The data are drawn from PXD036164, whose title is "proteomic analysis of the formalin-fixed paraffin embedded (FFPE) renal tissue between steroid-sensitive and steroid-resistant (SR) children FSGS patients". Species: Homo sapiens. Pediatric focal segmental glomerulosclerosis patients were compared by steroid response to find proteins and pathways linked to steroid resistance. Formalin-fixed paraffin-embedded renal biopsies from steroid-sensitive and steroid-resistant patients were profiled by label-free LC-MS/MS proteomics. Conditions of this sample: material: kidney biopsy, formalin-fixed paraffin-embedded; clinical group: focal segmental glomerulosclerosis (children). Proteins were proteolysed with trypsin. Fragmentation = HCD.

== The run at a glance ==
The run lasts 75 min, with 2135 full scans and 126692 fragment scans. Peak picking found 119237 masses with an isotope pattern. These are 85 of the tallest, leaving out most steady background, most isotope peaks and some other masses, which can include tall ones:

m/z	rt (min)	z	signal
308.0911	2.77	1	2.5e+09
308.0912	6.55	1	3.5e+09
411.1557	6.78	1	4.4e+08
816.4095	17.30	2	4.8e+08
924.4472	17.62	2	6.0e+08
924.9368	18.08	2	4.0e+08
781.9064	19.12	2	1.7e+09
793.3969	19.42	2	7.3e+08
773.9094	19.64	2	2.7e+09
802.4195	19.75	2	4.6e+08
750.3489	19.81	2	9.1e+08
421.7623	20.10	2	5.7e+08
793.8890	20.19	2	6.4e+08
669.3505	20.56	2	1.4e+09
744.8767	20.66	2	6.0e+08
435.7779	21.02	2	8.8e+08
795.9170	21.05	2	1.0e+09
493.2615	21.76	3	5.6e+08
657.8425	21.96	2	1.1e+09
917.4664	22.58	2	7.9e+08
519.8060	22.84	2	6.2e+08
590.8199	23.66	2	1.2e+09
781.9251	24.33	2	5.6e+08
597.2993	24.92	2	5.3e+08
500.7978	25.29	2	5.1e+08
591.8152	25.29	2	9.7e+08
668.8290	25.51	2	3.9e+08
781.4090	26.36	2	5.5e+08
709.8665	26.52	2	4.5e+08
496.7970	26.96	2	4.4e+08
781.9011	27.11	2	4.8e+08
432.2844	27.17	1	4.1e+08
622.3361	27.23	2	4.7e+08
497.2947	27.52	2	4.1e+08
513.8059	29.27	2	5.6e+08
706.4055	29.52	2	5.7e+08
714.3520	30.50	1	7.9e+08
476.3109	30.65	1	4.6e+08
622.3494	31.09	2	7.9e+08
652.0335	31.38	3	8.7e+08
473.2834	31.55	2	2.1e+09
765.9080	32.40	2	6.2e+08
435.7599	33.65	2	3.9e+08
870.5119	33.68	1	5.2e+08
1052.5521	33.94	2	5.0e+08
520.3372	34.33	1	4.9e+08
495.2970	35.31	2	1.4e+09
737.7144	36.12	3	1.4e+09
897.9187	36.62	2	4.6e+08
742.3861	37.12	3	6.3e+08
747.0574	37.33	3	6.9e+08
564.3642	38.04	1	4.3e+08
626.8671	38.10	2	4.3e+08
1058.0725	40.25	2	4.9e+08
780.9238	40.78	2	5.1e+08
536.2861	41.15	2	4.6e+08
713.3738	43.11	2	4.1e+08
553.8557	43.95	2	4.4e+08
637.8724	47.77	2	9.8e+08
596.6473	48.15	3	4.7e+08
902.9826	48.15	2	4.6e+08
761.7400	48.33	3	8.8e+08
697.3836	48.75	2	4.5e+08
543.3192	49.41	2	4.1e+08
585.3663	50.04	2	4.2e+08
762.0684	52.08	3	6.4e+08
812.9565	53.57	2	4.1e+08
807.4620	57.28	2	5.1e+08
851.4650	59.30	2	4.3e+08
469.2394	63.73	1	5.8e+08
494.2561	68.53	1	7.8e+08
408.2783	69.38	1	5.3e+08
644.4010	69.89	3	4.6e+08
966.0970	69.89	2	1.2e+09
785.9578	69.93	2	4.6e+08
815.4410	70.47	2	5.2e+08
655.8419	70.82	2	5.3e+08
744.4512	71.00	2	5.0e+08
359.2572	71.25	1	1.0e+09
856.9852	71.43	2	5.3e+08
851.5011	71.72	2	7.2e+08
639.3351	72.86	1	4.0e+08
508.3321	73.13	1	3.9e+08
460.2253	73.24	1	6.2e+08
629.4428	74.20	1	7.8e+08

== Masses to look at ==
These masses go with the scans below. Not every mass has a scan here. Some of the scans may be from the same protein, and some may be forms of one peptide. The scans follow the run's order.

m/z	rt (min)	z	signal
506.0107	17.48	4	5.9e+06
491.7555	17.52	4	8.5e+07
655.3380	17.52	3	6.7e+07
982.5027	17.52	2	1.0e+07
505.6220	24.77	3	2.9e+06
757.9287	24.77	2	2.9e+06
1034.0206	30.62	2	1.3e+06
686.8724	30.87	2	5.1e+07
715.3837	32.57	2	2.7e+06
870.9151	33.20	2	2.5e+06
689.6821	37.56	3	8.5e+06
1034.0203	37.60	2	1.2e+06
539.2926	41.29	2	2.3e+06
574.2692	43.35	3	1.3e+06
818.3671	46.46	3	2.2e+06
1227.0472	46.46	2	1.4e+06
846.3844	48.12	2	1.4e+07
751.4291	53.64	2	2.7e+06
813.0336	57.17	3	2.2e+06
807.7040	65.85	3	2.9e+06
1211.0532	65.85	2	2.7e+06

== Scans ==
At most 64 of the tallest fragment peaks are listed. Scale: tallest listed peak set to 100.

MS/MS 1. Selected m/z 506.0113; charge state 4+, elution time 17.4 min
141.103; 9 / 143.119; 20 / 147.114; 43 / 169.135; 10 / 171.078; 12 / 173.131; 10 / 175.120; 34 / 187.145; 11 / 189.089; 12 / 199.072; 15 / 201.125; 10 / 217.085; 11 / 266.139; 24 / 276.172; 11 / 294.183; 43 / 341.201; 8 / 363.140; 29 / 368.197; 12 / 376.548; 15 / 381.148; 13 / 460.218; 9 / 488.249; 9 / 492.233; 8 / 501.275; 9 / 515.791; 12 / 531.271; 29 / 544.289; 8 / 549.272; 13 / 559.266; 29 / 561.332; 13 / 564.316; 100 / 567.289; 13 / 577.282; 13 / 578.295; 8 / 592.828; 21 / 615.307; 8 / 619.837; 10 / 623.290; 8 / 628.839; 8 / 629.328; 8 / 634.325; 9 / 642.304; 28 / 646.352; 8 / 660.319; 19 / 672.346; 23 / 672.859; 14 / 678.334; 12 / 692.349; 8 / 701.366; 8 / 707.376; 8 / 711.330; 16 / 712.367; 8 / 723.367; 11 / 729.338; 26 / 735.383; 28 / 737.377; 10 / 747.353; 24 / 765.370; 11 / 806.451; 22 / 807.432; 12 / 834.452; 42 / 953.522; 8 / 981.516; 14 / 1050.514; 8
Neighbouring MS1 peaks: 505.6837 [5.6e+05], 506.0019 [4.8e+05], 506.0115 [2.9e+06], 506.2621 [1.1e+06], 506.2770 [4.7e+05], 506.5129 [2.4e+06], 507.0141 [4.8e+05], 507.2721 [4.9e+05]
Identified fragments: 564.32 y10^2, 147.11 y1, 294.18 y2, 363.14 b3-18, 559.27 b5-18, 747.35 b7-18, 672.35 y12^2, 660.32 b6-18, 376.55 y10^3, 567.29 int(PSRPE), 381.15 b3, 577.28 b5, 678.33 b6, 515.79 y9^2, 276.17 y2-18, 619.84 y11-18^2, 628.84 y11^2
Top candidate: EGH(cam)PVTSEPSRPEPAVFK
ID confidence: 45%
Other possibilities: (cam)-EGHPVTSEPSRPEPAVFK, 20%; another sequence or form, 35%
The doubt is over which residue is modified.

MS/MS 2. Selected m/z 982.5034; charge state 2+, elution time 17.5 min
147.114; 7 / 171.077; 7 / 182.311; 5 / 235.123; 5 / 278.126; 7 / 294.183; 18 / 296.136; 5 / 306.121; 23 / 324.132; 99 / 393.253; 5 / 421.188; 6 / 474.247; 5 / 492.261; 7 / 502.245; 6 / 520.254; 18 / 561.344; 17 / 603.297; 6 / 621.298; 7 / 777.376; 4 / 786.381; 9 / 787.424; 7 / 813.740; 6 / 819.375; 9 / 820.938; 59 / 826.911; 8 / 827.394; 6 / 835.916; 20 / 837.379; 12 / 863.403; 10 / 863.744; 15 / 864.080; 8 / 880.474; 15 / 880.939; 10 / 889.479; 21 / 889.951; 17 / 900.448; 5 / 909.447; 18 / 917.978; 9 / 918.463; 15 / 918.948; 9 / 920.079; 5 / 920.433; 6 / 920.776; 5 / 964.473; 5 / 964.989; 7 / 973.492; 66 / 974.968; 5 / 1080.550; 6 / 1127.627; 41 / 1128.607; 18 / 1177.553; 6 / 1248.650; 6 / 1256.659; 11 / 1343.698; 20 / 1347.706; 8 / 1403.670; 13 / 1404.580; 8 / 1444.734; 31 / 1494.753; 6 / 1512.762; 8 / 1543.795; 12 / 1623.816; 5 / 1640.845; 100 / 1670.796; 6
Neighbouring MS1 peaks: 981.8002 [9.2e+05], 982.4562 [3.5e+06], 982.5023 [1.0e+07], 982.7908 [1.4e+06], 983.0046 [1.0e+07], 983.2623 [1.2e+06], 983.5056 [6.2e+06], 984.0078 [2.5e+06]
Identified fragments: 1640.85 y15, 324.13 b3, 973.49 precursor-18^2, 820.94 y15^2, 1127.63 y10, 1444.73 y13, 306.12 b3-18, 889.48 y16^2, 835.92 b16^2, 1343.70 y12, 520.25 b5, 294.18 y2, 909.45 b17^2, 561.34 y5, 880.47 y16-18^2, 1403.67 b13, 837.38 b8, 1543.80 y14, 1256.66 y11, 880.94 y16-17^2, 917.98 y17^2, 819.38 b8-18, 786.38 b15^2, 826.91 b16-18^2, 621.30 b6, 787.42 y7, 492.26 a5, 147.11 y1, 827.39 b16-17^2, 1177.55 b11, 421.19 b4, 1670.80 b16, 603.30 b6-18, 502.25 b5-18, 1623.82 y15-17, 296.14 a3, 900.45 b17-18^2, 393.25 y3, 777.38 b15-18^2
Top candidate: EGHPVTSEPSRPEPAVFK
ID confidence: 99%
Other possibilities: none

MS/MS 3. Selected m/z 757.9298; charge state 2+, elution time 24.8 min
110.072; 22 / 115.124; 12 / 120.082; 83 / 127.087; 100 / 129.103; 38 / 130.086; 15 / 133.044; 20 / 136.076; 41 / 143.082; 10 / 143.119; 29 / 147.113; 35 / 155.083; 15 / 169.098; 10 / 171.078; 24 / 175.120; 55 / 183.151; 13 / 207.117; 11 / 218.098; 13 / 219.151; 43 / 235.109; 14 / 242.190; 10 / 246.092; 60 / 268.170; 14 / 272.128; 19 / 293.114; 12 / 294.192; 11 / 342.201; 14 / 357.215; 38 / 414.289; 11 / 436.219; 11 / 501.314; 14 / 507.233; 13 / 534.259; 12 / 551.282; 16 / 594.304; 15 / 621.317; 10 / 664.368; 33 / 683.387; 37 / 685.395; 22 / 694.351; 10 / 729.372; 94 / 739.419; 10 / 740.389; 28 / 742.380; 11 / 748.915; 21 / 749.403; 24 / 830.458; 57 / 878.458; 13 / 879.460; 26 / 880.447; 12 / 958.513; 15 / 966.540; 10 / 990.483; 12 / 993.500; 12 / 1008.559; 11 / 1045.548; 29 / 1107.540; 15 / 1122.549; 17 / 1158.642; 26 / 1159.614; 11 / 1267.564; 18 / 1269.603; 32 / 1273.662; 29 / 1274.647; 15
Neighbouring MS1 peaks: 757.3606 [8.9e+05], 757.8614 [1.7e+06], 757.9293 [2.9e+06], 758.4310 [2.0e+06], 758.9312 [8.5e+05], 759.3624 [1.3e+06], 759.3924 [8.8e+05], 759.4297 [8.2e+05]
Identified fragments: 830.46 y7, 175.12 y1, 357.22 b3, 1045.55 y9, 1273.66 y11, 1158.64 y10, 749.40 precursor-17^2, 685.40 b6, 748.92 precursor-18^2, 133.04 imm. C(cam), 958.51 y8, 507.23 y4, 115.12 a1, 242.19 b2
Top candidate: K(me)VDLSQPLIATC(cam)R
ID confidence: 80%
Other possibilities: another sequence or form, 20%

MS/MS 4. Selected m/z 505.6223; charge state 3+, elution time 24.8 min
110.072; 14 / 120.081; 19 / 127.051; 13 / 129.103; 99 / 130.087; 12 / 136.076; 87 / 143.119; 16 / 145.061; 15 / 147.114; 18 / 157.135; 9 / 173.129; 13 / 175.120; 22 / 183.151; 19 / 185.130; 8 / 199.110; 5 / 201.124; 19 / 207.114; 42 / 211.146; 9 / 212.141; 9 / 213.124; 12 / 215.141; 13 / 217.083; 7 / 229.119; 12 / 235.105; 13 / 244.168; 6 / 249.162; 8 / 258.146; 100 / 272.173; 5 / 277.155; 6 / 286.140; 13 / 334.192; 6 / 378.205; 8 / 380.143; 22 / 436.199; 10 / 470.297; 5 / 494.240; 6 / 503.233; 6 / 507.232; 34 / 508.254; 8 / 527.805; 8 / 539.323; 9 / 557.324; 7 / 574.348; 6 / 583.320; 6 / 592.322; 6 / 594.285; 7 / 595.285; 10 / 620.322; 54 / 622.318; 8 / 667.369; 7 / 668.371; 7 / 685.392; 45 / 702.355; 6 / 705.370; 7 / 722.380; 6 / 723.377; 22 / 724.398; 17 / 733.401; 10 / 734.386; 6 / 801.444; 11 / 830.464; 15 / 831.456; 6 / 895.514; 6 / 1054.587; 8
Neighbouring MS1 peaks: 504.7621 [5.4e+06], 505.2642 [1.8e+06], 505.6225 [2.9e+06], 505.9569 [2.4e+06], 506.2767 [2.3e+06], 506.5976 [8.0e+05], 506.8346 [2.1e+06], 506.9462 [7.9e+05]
Identified fragments: nothing assigned
Top candidate: no confident match

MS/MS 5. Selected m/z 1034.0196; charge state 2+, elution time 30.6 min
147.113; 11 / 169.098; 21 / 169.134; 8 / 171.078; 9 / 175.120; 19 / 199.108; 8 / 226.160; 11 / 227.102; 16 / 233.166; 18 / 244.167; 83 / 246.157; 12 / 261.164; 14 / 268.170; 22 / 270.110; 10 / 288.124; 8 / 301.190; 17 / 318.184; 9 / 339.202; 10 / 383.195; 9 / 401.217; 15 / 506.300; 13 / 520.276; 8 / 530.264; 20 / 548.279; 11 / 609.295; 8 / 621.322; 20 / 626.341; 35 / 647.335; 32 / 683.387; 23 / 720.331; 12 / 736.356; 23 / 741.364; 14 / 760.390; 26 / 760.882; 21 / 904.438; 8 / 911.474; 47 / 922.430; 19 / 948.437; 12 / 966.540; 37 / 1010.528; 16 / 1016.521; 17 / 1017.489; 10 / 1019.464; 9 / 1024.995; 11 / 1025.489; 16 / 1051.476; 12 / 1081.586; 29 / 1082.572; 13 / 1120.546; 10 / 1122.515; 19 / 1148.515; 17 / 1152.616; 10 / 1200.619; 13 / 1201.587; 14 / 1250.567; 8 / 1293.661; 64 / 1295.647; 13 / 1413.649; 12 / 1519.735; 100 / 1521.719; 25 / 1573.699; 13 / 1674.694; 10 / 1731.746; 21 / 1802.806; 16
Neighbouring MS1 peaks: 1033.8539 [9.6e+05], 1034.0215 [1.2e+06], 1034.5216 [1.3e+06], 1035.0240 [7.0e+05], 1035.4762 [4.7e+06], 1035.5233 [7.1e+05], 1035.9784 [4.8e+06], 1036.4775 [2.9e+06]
Identified fragments: 1519.74 y14, 1293.66 y12, 911.47 y8, 626.34 y5, 647.34 y12^2, 1081.59 y10, 760.39 y14^2, 530.26 b5-18, 175.12 y1, 233.17 a2, 227.10 int(EP), 1025.49 precursor-17^2, 1010.53 y9, 401.22 b4-18, 741.36 y6, 261.16 b2, 548.28 b5, 1025.00 precursor-18^2, 383.20 int(PDAV), 318.18 b3, 609.30 int(PEPDAV), 199.11 int(EP-28)
Top candidate: FLGTEPEPDAVGLDSGH(cam)IR
ID confidence: 70%
Other possibilities: another sequence or form, 30%

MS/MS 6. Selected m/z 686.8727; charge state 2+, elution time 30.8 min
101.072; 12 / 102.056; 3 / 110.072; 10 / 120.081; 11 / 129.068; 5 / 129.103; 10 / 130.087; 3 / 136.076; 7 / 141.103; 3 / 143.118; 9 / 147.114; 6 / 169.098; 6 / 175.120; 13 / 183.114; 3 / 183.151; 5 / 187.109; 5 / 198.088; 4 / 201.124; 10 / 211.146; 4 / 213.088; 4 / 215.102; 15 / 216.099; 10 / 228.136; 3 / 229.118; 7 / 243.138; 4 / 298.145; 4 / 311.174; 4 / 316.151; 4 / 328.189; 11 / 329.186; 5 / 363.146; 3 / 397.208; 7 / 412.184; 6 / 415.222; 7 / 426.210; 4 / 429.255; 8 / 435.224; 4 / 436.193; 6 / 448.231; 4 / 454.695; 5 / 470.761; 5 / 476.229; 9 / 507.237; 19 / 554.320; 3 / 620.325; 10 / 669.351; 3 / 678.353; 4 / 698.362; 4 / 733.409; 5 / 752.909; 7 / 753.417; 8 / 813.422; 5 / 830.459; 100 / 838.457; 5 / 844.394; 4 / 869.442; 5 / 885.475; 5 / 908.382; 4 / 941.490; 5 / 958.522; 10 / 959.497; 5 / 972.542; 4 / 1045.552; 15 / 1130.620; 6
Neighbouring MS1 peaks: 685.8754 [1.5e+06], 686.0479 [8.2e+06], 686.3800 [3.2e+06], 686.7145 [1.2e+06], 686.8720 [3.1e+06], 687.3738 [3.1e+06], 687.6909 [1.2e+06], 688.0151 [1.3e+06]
Identified fragments: 830.46 y7, 507.24 y4, 215.10 b2, 1045.55 y9, 175.12 y1, 101.07 imm. Q, 328.19 b3, 958.52 y8, 201.12 int(LS), 216.10 int(SQ), 620.33 y5, 753.42 b7, 415.22 b4, 397.21 b4-18, 229.12 int(DL), 187.11 a2, 183.15 int(PL-28), 733.41 y6, 941.49 y8-17, 470.76 y8-18^2, 329.19 int(LSQ), 211.15 int(PL), 198.09 int(SQ-18), 311.17 int(LSQ-18), 316.15 int(DLS), 678.35 precursor-17^2, 183.11 int(LS-18)
Top candidate: VDLSQPLIATC(cam)R
ID confidence: 99%
Other possibilities: none

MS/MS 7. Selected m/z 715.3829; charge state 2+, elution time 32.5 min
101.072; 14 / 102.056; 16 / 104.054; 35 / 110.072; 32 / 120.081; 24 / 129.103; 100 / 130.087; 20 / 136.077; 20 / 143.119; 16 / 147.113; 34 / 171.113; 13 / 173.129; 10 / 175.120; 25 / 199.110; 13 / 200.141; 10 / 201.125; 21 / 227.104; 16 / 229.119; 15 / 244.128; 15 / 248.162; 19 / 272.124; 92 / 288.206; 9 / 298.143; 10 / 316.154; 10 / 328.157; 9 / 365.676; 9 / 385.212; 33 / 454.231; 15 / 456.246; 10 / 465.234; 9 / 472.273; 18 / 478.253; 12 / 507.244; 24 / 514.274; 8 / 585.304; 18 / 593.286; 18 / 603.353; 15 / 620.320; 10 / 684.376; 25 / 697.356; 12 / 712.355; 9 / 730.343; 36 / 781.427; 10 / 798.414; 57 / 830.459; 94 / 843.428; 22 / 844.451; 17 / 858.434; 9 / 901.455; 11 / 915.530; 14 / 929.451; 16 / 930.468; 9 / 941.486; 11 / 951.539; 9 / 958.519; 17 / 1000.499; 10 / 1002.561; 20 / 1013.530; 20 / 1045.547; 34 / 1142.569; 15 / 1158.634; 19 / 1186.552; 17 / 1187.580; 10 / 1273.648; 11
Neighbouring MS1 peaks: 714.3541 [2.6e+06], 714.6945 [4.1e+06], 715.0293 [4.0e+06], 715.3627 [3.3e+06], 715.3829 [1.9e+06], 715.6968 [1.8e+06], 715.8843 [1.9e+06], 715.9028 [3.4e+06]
Compared with scan 6, this peptide measures about 57.02 Da heavier. Shared peaks include scan 6's y1, y4, y5, y7, y8 and y9. Shifted by that mass: that scan's b2 to 272.12, b3 to 385.21.
Identified fragments: 129.10 a1, 830.46 y7, 272.12 b2, 1045.55 y9, 385.21 b3, 175.12 y1, 507.24 y4, 1158.63 y10, 958.52 y8, 244.13 a2, 454.23 b4-18, 101.07 imm. Q, 697.36 b6, 1273.65 y11, 941.49 y8-17, 316.15 int(DLS), 620.32 y5, 298.14 int(DLS-18), 514.27 y9-18^2
Top candidate: (cam)-VDLSQPLIATC(cam)R
ID confidence: 80%
Other possibilities: another sequence or form, 20%

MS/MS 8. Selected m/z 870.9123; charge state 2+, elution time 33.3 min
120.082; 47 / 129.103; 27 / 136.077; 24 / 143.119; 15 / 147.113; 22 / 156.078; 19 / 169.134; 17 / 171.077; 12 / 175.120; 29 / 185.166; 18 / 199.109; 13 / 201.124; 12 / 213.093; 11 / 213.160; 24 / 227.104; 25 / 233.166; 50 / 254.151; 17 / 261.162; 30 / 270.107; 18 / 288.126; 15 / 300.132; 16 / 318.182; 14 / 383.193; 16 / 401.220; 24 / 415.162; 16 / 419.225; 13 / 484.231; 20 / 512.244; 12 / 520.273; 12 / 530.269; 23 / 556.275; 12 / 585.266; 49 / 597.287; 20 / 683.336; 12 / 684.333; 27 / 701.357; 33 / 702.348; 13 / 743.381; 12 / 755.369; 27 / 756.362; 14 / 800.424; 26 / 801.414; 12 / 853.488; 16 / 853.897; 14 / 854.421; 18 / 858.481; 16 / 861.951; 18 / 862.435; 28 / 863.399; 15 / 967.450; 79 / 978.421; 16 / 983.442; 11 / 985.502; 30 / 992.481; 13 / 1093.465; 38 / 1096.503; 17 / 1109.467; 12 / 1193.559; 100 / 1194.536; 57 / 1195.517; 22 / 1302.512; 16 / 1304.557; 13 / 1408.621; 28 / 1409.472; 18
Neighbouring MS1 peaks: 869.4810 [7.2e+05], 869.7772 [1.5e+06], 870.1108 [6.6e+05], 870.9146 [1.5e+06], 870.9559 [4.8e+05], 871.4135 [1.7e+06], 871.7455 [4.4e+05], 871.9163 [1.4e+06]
Identified fragments: 1193.56 y12, 967.45 y10, 233.17 a2, 585.27 y6, 120.08 imm. F, 261.16 b2, 684.33 y7, 755.37 y8, 227.10 int(EP), 401.22 b4-18, 530.27 b5-18, 484.23 y10^2, 597.29 y12^2, 156.08 y1, 1096.50 y11, 383.19 int(PDAV), 300.13 y3, 415.16 y4, 756.36 b7-18, 318.18 b3, 199.11 int(EP-28), 1304.56 y13-18, 419.23 b4
Top candidate: FLGTEPEPDAVGLDSGH
ID confidence: 99%
Other possibilities: none

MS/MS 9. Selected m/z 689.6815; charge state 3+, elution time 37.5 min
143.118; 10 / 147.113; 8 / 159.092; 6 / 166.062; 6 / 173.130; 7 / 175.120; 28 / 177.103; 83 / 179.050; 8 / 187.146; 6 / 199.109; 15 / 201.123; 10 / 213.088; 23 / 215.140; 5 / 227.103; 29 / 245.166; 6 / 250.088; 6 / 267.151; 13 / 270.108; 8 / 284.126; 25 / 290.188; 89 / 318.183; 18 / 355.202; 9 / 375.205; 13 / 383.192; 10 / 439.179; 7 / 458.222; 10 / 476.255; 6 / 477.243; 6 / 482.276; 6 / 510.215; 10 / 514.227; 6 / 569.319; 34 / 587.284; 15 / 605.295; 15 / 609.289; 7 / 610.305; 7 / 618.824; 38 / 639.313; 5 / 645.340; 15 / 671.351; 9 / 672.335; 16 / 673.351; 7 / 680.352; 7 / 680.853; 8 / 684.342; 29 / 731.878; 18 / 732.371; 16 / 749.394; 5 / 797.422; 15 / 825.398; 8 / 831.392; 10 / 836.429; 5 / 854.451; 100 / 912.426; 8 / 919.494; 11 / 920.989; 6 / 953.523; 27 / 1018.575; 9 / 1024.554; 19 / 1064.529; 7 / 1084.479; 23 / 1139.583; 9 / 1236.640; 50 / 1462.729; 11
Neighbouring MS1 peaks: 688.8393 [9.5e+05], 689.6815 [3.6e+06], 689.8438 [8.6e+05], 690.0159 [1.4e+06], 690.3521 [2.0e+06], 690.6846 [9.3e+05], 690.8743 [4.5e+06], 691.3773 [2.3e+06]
Identified fragments: 854.45 y8, 290.19 a2, 177.10 a1, 1236.64 y12, 618.82 y12^2, 569.32 y5, 227.10 int(EP), 684.34 y6, 175.12 y1, 953.52 y9, 284.13 int(PDA), 213.09 int(PD), 1024.55 y10, 731.88 y14^2, 318.18 b2, 199.11 int(EP-28), 797.42 y7, 587.28 b5-18, 605.30 b5, 375.21 b3, 1462.73 y14, 383.19 int(PDAV), 831.39 b7, 1139.58 y11, 610.31 y12-17^2, 609.29 int(PEPDAV), 476.26 b4
Top candidate: (cam)-FLGTEPEPDAVGLDSGHIR
ID confidence: 70%
Other possibilities: another sequence or form, 30%

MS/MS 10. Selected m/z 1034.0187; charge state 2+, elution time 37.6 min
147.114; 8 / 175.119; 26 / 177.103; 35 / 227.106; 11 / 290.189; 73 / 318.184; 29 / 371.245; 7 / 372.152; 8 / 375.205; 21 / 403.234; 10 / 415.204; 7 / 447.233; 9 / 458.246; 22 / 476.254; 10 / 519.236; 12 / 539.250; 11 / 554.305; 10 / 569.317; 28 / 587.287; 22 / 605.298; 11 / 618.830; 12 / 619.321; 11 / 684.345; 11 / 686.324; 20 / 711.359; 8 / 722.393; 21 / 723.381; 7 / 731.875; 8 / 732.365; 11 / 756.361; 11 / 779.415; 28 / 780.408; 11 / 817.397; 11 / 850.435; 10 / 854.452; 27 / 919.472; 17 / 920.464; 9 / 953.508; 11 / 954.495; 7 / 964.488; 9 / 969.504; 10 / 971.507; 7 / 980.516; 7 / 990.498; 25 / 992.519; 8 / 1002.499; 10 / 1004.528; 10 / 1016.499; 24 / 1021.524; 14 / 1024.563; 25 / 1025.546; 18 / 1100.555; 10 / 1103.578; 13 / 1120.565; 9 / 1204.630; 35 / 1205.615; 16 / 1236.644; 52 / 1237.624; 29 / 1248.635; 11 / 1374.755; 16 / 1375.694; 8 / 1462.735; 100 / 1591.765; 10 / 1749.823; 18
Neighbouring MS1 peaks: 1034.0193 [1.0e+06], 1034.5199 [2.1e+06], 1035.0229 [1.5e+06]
Identified fragments: 1462.74 y14, 290.19 a2, 1236.64 y12, 177.10 a1, 318.18 b2, 779.42 y7-18, 569.32 y5, 854.45 y8, 175.12 y1, 1024.56 y10, 458.25 b4-18, 587.29 b5-18, 375.21 b3, 1749.82 y17, 618.83 y12^2, 605.30 b5, 684.35 y6, 780.41 y7-17, 953.51 y9, 476.25 b4, 1591.77 y15, 731.88 y14^2
Top candidate: (cam)-FLGTEPEPDAVGLDSGHIR
ID confidence: 70%
Other possibilities: another sequence or form, 30%

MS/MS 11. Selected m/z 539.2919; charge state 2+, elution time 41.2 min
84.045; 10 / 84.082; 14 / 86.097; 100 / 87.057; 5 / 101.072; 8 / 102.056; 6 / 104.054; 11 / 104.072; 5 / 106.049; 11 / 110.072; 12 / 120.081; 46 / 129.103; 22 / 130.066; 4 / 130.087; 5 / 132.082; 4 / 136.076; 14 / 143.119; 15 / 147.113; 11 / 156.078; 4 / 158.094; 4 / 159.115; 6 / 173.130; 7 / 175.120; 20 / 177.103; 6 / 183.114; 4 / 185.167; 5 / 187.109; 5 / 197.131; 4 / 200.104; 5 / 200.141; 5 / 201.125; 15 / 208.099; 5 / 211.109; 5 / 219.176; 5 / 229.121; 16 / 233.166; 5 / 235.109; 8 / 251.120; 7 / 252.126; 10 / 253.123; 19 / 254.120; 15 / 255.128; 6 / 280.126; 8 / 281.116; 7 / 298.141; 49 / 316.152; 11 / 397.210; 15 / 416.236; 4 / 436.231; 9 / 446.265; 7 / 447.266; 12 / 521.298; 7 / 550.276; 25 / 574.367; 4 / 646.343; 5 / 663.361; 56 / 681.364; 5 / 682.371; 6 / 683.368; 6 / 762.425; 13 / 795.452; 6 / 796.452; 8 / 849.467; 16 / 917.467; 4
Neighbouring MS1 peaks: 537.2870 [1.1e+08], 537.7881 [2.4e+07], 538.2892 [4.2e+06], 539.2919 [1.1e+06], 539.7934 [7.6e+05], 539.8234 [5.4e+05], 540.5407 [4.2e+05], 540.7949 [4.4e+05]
Identified fragments: 86.10 imm. L/I, 663.36 y6, 298.14 b3-18, 120.08 imm. F, 550.28 y5, 175.12 y1, 849.47 y8, 229.12 b2, 201.13 a2, 397.21 b4-18, 762.43 y7, 316.15 b3, 436.23 y4, 159.12 int(VS-28), 102.06 a1, 646.34 y6-17, 211.11 b2-18, 681.36 b7-18, 187.11 int(VS), 87.06 imm. N, 158.09 y1-17, 416.24 y8-18^2
Top candidate: (fo)-TVSVLNGGFR
ID confidence: 85%
Other possibilities: another sequence or form, 15%

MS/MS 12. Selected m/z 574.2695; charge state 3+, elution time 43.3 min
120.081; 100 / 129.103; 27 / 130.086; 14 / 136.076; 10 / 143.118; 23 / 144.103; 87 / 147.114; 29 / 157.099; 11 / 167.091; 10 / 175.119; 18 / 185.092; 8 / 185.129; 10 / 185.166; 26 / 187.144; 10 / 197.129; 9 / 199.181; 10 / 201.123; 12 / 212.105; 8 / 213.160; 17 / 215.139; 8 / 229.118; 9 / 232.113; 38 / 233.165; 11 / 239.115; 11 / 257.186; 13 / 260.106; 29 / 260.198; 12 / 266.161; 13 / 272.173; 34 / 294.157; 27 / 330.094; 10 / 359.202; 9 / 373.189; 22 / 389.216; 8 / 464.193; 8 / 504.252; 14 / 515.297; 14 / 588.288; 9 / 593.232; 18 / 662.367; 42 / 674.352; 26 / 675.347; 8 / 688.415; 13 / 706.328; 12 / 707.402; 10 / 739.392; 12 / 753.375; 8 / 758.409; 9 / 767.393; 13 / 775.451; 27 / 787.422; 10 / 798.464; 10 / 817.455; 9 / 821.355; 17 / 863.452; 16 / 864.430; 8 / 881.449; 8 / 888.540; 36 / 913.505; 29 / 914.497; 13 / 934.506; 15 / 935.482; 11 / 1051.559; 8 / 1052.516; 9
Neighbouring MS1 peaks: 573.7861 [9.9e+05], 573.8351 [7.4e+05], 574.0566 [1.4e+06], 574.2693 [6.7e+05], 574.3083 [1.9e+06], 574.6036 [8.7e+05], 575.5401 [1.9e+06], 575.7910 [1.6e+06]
Identified fragments: 120.08 imm. F, 294.16 b2, 175.12 y1, 593.23 y4, 821.36 y6, 266.16 a2, 706.33 y5, 167.09 a1, 588.29 b6-18, 464.19 y3, 753.38 b7
Top candidate: (cam)-HVPGASFFDIEEC(cam)R
ID confidence: 45%
Other possibilities: H(cam)VPGASFFDIEEC(cam)R, 30%; another sequence or form, 25%
The doubt is over which residue is modified.

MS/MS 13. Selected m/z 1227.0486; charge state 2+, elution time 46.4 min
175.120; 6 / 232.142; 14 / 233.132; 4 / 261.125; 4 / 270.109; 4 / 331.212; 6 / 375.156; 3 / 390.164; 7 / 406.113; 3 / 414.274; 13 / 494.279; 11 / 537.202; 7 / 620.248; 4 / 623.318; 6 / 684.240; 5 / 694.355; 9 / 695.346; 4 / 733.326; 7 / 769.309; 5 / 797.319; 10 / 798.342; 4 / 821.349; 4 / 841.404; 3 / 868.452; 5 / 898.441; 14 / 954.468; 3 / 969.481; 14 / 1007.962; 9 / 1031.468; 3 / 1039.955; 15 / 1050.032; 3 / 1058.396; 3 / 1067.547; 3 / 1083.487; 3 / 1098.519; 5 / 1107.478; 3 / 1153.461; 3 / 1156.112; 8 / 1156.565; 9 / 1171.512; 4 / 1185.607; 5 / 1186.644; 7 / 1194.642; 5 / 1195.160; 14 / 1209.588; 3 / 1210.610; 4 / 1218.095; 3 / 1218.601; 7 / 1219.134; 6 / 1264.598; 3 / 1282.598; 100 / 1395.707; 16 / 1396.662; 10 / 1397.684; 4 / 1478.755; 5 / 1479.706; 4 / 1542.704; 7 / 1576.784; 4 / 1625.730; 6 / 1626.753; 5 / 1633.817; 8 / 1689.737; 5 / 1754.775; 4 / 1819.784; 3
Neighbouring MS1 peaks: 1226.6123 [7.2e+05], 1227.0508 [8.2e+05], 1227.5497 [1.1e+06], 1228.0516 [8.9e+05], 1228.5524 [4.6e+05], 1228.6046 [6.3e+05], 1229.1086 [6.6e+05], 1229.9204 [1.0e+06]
Identified fragments: 1282.60 y12, 1395.71 y13, 1039.96 y18^2, 898.44 y8, 232.14 y2, 969.48 y9, 494.28 y4, 694.36 y6, 1007.96 y18-64^2, 1542.70 y14, 537.20 int(PYEM(ox)), 623.32 y5, 175.12 y1, 331.21 y3, 1098.52 y10, 1689.74 y15, 684.24 int(PYEM(ox)M(ox)), 233.13 int(PY-28), 261.13 int(PY), 270.11 b3-18, 1264.60 y12-18, 841.40 y7, 1058.40 b9, 1107.48 b10-64, 1031.47 y18-17^2, 1083.49 y19^2, 1153.46 b10-18, 375.16 b4
Top candidate: DTASPYEM(ox)M(ox)LPSEAGFAEYVGR
ID confidence: 99%
Other possibilities: none

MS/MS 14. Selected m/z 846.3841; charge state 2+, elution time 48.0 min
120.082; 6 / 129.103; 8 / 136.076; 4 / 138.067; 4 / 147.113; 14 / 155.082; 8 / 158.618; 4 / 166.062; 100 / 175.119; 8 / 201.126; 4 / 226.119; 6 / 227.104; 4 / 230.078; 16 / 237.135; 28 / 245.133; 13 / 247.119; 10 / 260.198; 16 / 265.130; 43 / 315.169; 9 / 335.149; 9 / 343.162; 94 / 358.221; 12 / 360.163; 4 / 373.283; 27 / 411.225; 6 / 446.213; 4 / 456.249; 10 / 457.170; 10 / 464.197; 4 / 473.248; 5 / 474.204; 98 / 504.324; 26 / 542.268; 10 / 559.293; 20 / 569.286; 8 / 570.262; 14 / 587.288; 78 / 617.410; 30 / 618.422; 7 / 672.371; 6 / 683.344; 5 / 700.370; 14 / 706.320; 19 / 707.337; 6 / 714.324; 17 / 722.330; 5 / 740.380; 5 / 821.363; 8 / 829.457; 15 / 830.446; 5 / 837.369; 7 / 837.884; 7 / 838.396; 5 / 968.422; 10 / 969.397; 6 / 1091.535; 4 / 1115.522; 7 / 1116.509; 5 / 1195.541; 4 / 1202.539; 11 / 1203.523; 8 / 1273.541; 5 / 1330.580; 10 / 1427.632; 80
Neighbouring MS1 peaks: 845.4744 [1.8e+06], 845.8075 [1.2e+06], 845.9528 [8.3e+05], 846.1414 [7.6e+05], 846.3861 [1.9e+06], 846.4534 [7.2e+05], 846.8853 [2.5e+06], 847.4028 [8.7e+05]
Identified fragments: 166.06 b1, 1427.63 y12, 265.13 b2, 237.14 a2, 706.32 y5, 714.32 y12^2, 968.42 y7, 1330.58 y11, 247.12 b2-18, 335.15 y2, 175.12 y1, 837.37 precursor-18^2, 226.12 int(PGA), 120.08 imm. F, 1273.54 y10, 138.07 a1, 464.20 y3
Top candidate: (fo)-HVPGASFFDIEEC(cam)R
ID confidence: 85%
Other possibilities: another sequence or form, 15%

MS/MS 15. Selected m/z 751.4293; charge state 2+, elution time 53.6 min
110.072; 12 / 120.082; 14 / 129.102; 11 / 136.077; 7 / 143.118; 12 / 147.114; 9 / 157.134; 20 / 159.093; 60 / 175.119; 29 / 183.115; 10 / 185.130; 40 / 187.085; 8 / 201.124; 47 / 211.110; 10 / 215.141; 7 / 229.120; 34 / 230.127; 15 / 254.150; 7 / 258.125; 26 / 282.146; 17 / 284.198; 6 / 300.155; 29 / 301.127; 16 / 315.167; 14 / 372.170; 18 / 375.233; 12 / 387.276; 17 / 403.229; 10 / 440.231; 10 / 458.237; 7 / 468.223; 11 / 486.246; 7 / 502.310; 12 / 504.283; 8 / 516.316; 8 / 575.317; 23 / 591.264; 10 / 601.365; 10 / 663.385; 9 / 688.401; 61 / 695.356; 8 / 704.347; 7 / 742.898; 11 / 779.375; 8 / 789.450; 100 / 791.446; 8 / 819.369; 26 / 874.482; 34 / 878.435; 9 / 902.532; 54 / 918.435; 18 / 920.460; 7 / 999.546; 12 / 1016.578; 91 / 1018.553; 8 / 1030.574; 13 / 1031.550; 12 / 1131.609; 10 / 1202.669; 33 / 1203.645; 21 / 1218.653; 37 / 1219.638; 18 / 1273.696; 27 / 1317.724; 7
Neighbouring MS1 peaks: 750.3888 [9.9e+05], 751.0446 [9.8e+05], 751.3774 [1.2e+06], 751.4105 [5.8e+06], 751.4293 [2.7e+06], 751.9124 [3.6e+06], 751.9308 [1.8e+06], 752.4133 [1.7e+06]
Identified fragments: 688.40 y6, 159.09 imm. W, 185.13 b2, 1218.65 y10, 874.48 y7, 175.12 y1, 575.32 y5, 157.13 a2, 1030.57 y8, 375.23 y3, 1131.61 y9, 504.28 y4, 1317.72 y11, 284.20 b3
Top candidate: ALVSTK(fo)WLAESIR
ID confidence: 90%
Other possibilities: none

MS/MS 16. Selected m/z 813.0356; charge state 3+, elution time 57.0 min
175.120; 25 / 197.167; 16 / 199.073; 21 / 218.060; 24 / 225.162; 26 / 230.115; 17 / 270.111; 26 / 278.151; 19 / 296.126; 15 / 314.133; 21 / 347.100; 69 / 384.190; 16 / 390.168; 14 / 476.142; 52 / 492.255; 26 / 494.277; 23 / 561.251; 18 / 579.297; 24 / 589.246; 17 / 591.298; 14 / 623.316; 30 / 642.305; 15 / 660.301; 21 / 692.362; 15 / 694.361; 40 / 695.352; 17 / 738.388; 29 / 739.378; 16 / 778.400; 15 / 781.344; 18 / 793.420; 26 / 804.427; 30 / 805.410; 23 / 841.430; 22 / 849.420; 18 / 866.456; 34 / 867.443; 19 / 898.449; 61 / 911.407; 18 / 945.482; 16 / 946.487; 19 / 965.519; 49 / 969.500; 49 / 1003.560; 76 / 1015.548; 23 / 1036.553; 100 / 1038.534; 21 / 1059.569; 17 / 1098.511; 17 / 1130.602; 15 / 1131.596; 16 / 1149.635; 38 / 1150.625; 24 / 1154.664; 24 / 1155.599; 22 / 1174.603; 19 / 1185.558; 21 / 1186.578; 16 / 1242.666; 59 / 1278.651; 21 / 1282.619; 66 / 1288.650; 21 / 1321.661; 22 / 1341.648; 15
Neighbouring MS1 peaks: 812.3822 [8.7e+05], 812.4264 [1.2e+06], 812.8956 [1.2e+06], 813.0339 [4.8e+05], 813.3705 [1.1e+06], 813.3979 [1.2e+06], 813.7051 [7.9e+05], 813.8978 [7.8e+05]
Identified fragments: 1282.62 y12, 898.45 y8, 969.50 y9, 694.36 y6, 623.32 y5, 270.11 b3-18, 175.12 y1, 494.28 y4, 841.43 y7, 1185.56 y11, 199.07 b2-18, 1098.51 y10, 390.17 int(PYE)
Top candidate: DTASPYEMM(ox)LPSEAGFAEYVGR
ID confidence: 50%
Other possibilities: DTASPYEM(ox)MLPSEAGFAEYVGR, 40%
The doubt is over which residue is modified.
Probably co-isolated: C(cam)GEEIAVQFVDMVK, 2+, precursor 812.90. Ions: 218.06 b2, 492.26 y4, 738.39 y6, 866.46 y7, 965.52 y8, 1036.55 y9, 1149.64 y10

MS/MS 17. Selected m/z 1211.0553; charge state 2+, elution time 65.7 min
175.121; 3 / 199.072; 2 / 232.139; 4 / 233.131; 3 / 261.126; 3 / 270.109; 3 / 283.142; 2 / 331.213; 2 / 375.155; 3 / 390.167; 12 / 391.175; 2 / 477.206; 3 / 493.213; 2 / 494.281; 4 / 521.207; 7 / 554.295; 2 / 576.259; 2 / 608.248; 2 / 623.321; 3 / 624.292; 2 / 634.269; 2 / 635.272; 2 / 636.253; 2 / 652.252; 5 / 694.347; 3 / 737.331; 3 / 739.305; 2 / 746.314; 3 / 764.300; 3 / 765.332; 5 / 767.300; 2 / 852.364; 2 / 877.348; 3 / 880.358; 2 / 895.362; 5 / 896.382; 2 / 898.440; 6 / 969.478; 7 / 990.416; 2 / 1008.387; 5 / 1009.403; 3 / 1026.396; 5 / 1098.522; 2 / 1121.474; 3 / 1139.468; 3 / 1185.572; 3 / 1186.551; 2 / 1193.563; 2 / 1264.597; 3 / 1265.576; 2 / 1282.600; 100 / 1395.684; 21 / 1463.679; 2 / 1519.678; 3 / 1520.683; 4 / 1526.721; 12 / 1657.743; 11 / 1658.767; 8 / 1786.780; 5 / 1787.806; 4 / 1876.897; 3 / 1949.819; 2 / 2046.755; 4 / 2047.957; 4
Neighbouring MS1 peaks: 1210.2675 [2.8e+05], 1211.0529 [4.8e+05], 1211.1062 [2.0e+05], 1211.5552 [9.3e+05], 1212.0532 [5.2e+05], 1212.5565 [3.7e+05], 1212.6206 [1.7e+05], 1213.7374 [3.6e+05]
Against scan 13, this peptide measures about 31.99 Da lighter. The peaks in common include scan 13's y4, y5, y6, y8, y9, y10, y12 and y13. Moved by the same mass: that scan's b9 to 1026.40, y15 to 1657.74.
Identified fragments: 1282.60 y12, 1395.68 y13, 1526.72 y14, 390.17 int(PYE), 1657.74 y15, 521.21 int(PYEM), 969.48 y9, 898.44 y8, 765.33 int(PYEMML), 1008.39 b9-18, 1026.40 b9, 895.36 b8, 1786.78 y16, 494.28 y4, 232.14 y2, 877.35 b8-18, 764.30 b7, 261.13 int(PY), 233.13 int(PY-28), 623.32 y5, 1185.57 y11, 270.11 b3-18, 694.35 y6, 1121.47 b10-18, 175.12 y1, 375.16 b4, 1264.60 y12-18, 1139.47 b10, 1265.58 y12-17, 331.21 y3, 1098.52 y10, 635.27 b6, 199.07 b2-18
Top candidate: DTASPYEMMLPSEAGFAEYVGR
ID confidence: 99%
Other possibilities: none

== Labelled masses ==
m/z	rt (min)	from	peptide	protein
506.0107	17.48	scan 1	EGH(cam)PVTSEPSRPEPAVFK (only a guess)	TST, if the peptide is right
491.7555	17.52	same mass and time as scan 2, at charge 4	EGHPVTSEPSRPEPAVFK	TST
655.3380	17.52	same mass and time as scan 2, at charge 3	EGHPVTSEPSRPEPAVFK	TST
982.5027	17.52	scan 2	EGHPVTSEPSRPEPAVFK	TST
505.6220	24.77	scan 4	unknown	-
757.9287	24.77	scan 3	K(me)VDLSQPLIATC(cam)R (uncertain)	TST, if the peptide is right
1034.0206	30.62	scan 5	FLGTEPEPDAVGLDSGH(cam)IR (uncertain)	TST, if the peptide is right
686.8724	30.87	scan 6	VDLSQPLIATC(cam)R	TST
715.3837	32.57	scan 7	(cam)-VDLSQPLIATC(cam)R (uncertain)	TST, if the peptide is right
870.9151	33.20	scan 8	FLGTEPEPDAVGLDSGH	TST
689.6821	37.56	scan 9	(cam)-FLGTEPEPDAVGLDSGHIR (uncertain)	TST, if the peptide is right
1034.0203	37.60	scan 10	(cam)-FLGTEPEPDAVGLDSGHIR (uncertain)	TST, if the peptide is right
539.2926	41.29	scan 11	(fo)-TVSVLNGGFR	TST
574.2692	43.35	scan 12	(cam)-HVPGASFFDIEEC(cam)R (only a guess)	TST, if the peptide is right
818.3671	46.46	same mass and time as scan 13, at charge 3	DTASPYEM(ox)M(ox)LPSEAGFAEYVGR	TST
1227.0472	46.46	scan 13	DTASPYEM(ox)M(ox)LPSEAGFAEYVGR	TST
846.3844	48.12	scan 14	(fo)-HVPGASFFDIEEC(cam)R	TST
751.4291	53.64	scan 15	ALVSTK(fo)WLAESIR	TST
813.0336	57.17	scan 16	DTASPYEMM(ox)LPSEAGFAEYVGR (site uncertain)	TST
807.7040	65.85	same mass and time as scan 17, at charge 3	DTASPYEMMLPSEAGFAEYVGR	TST
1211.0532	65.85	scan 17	DTASPYEMMLPSEAGFAEYVGR	TST

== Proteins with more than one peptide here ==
- Scans 2, 6, 8, 11, 13, 14, 15, 16 and 17: 7 peptides of Thiosulfate sulfurtransferase (TST, Q16762). These scans cover residues 9-21, 52-87, 123-132, 137-154, 188-204 and 238-249 of its 297 residues. Scans 1, 3, 5, 7, 9, 10 and 12 may belong here too.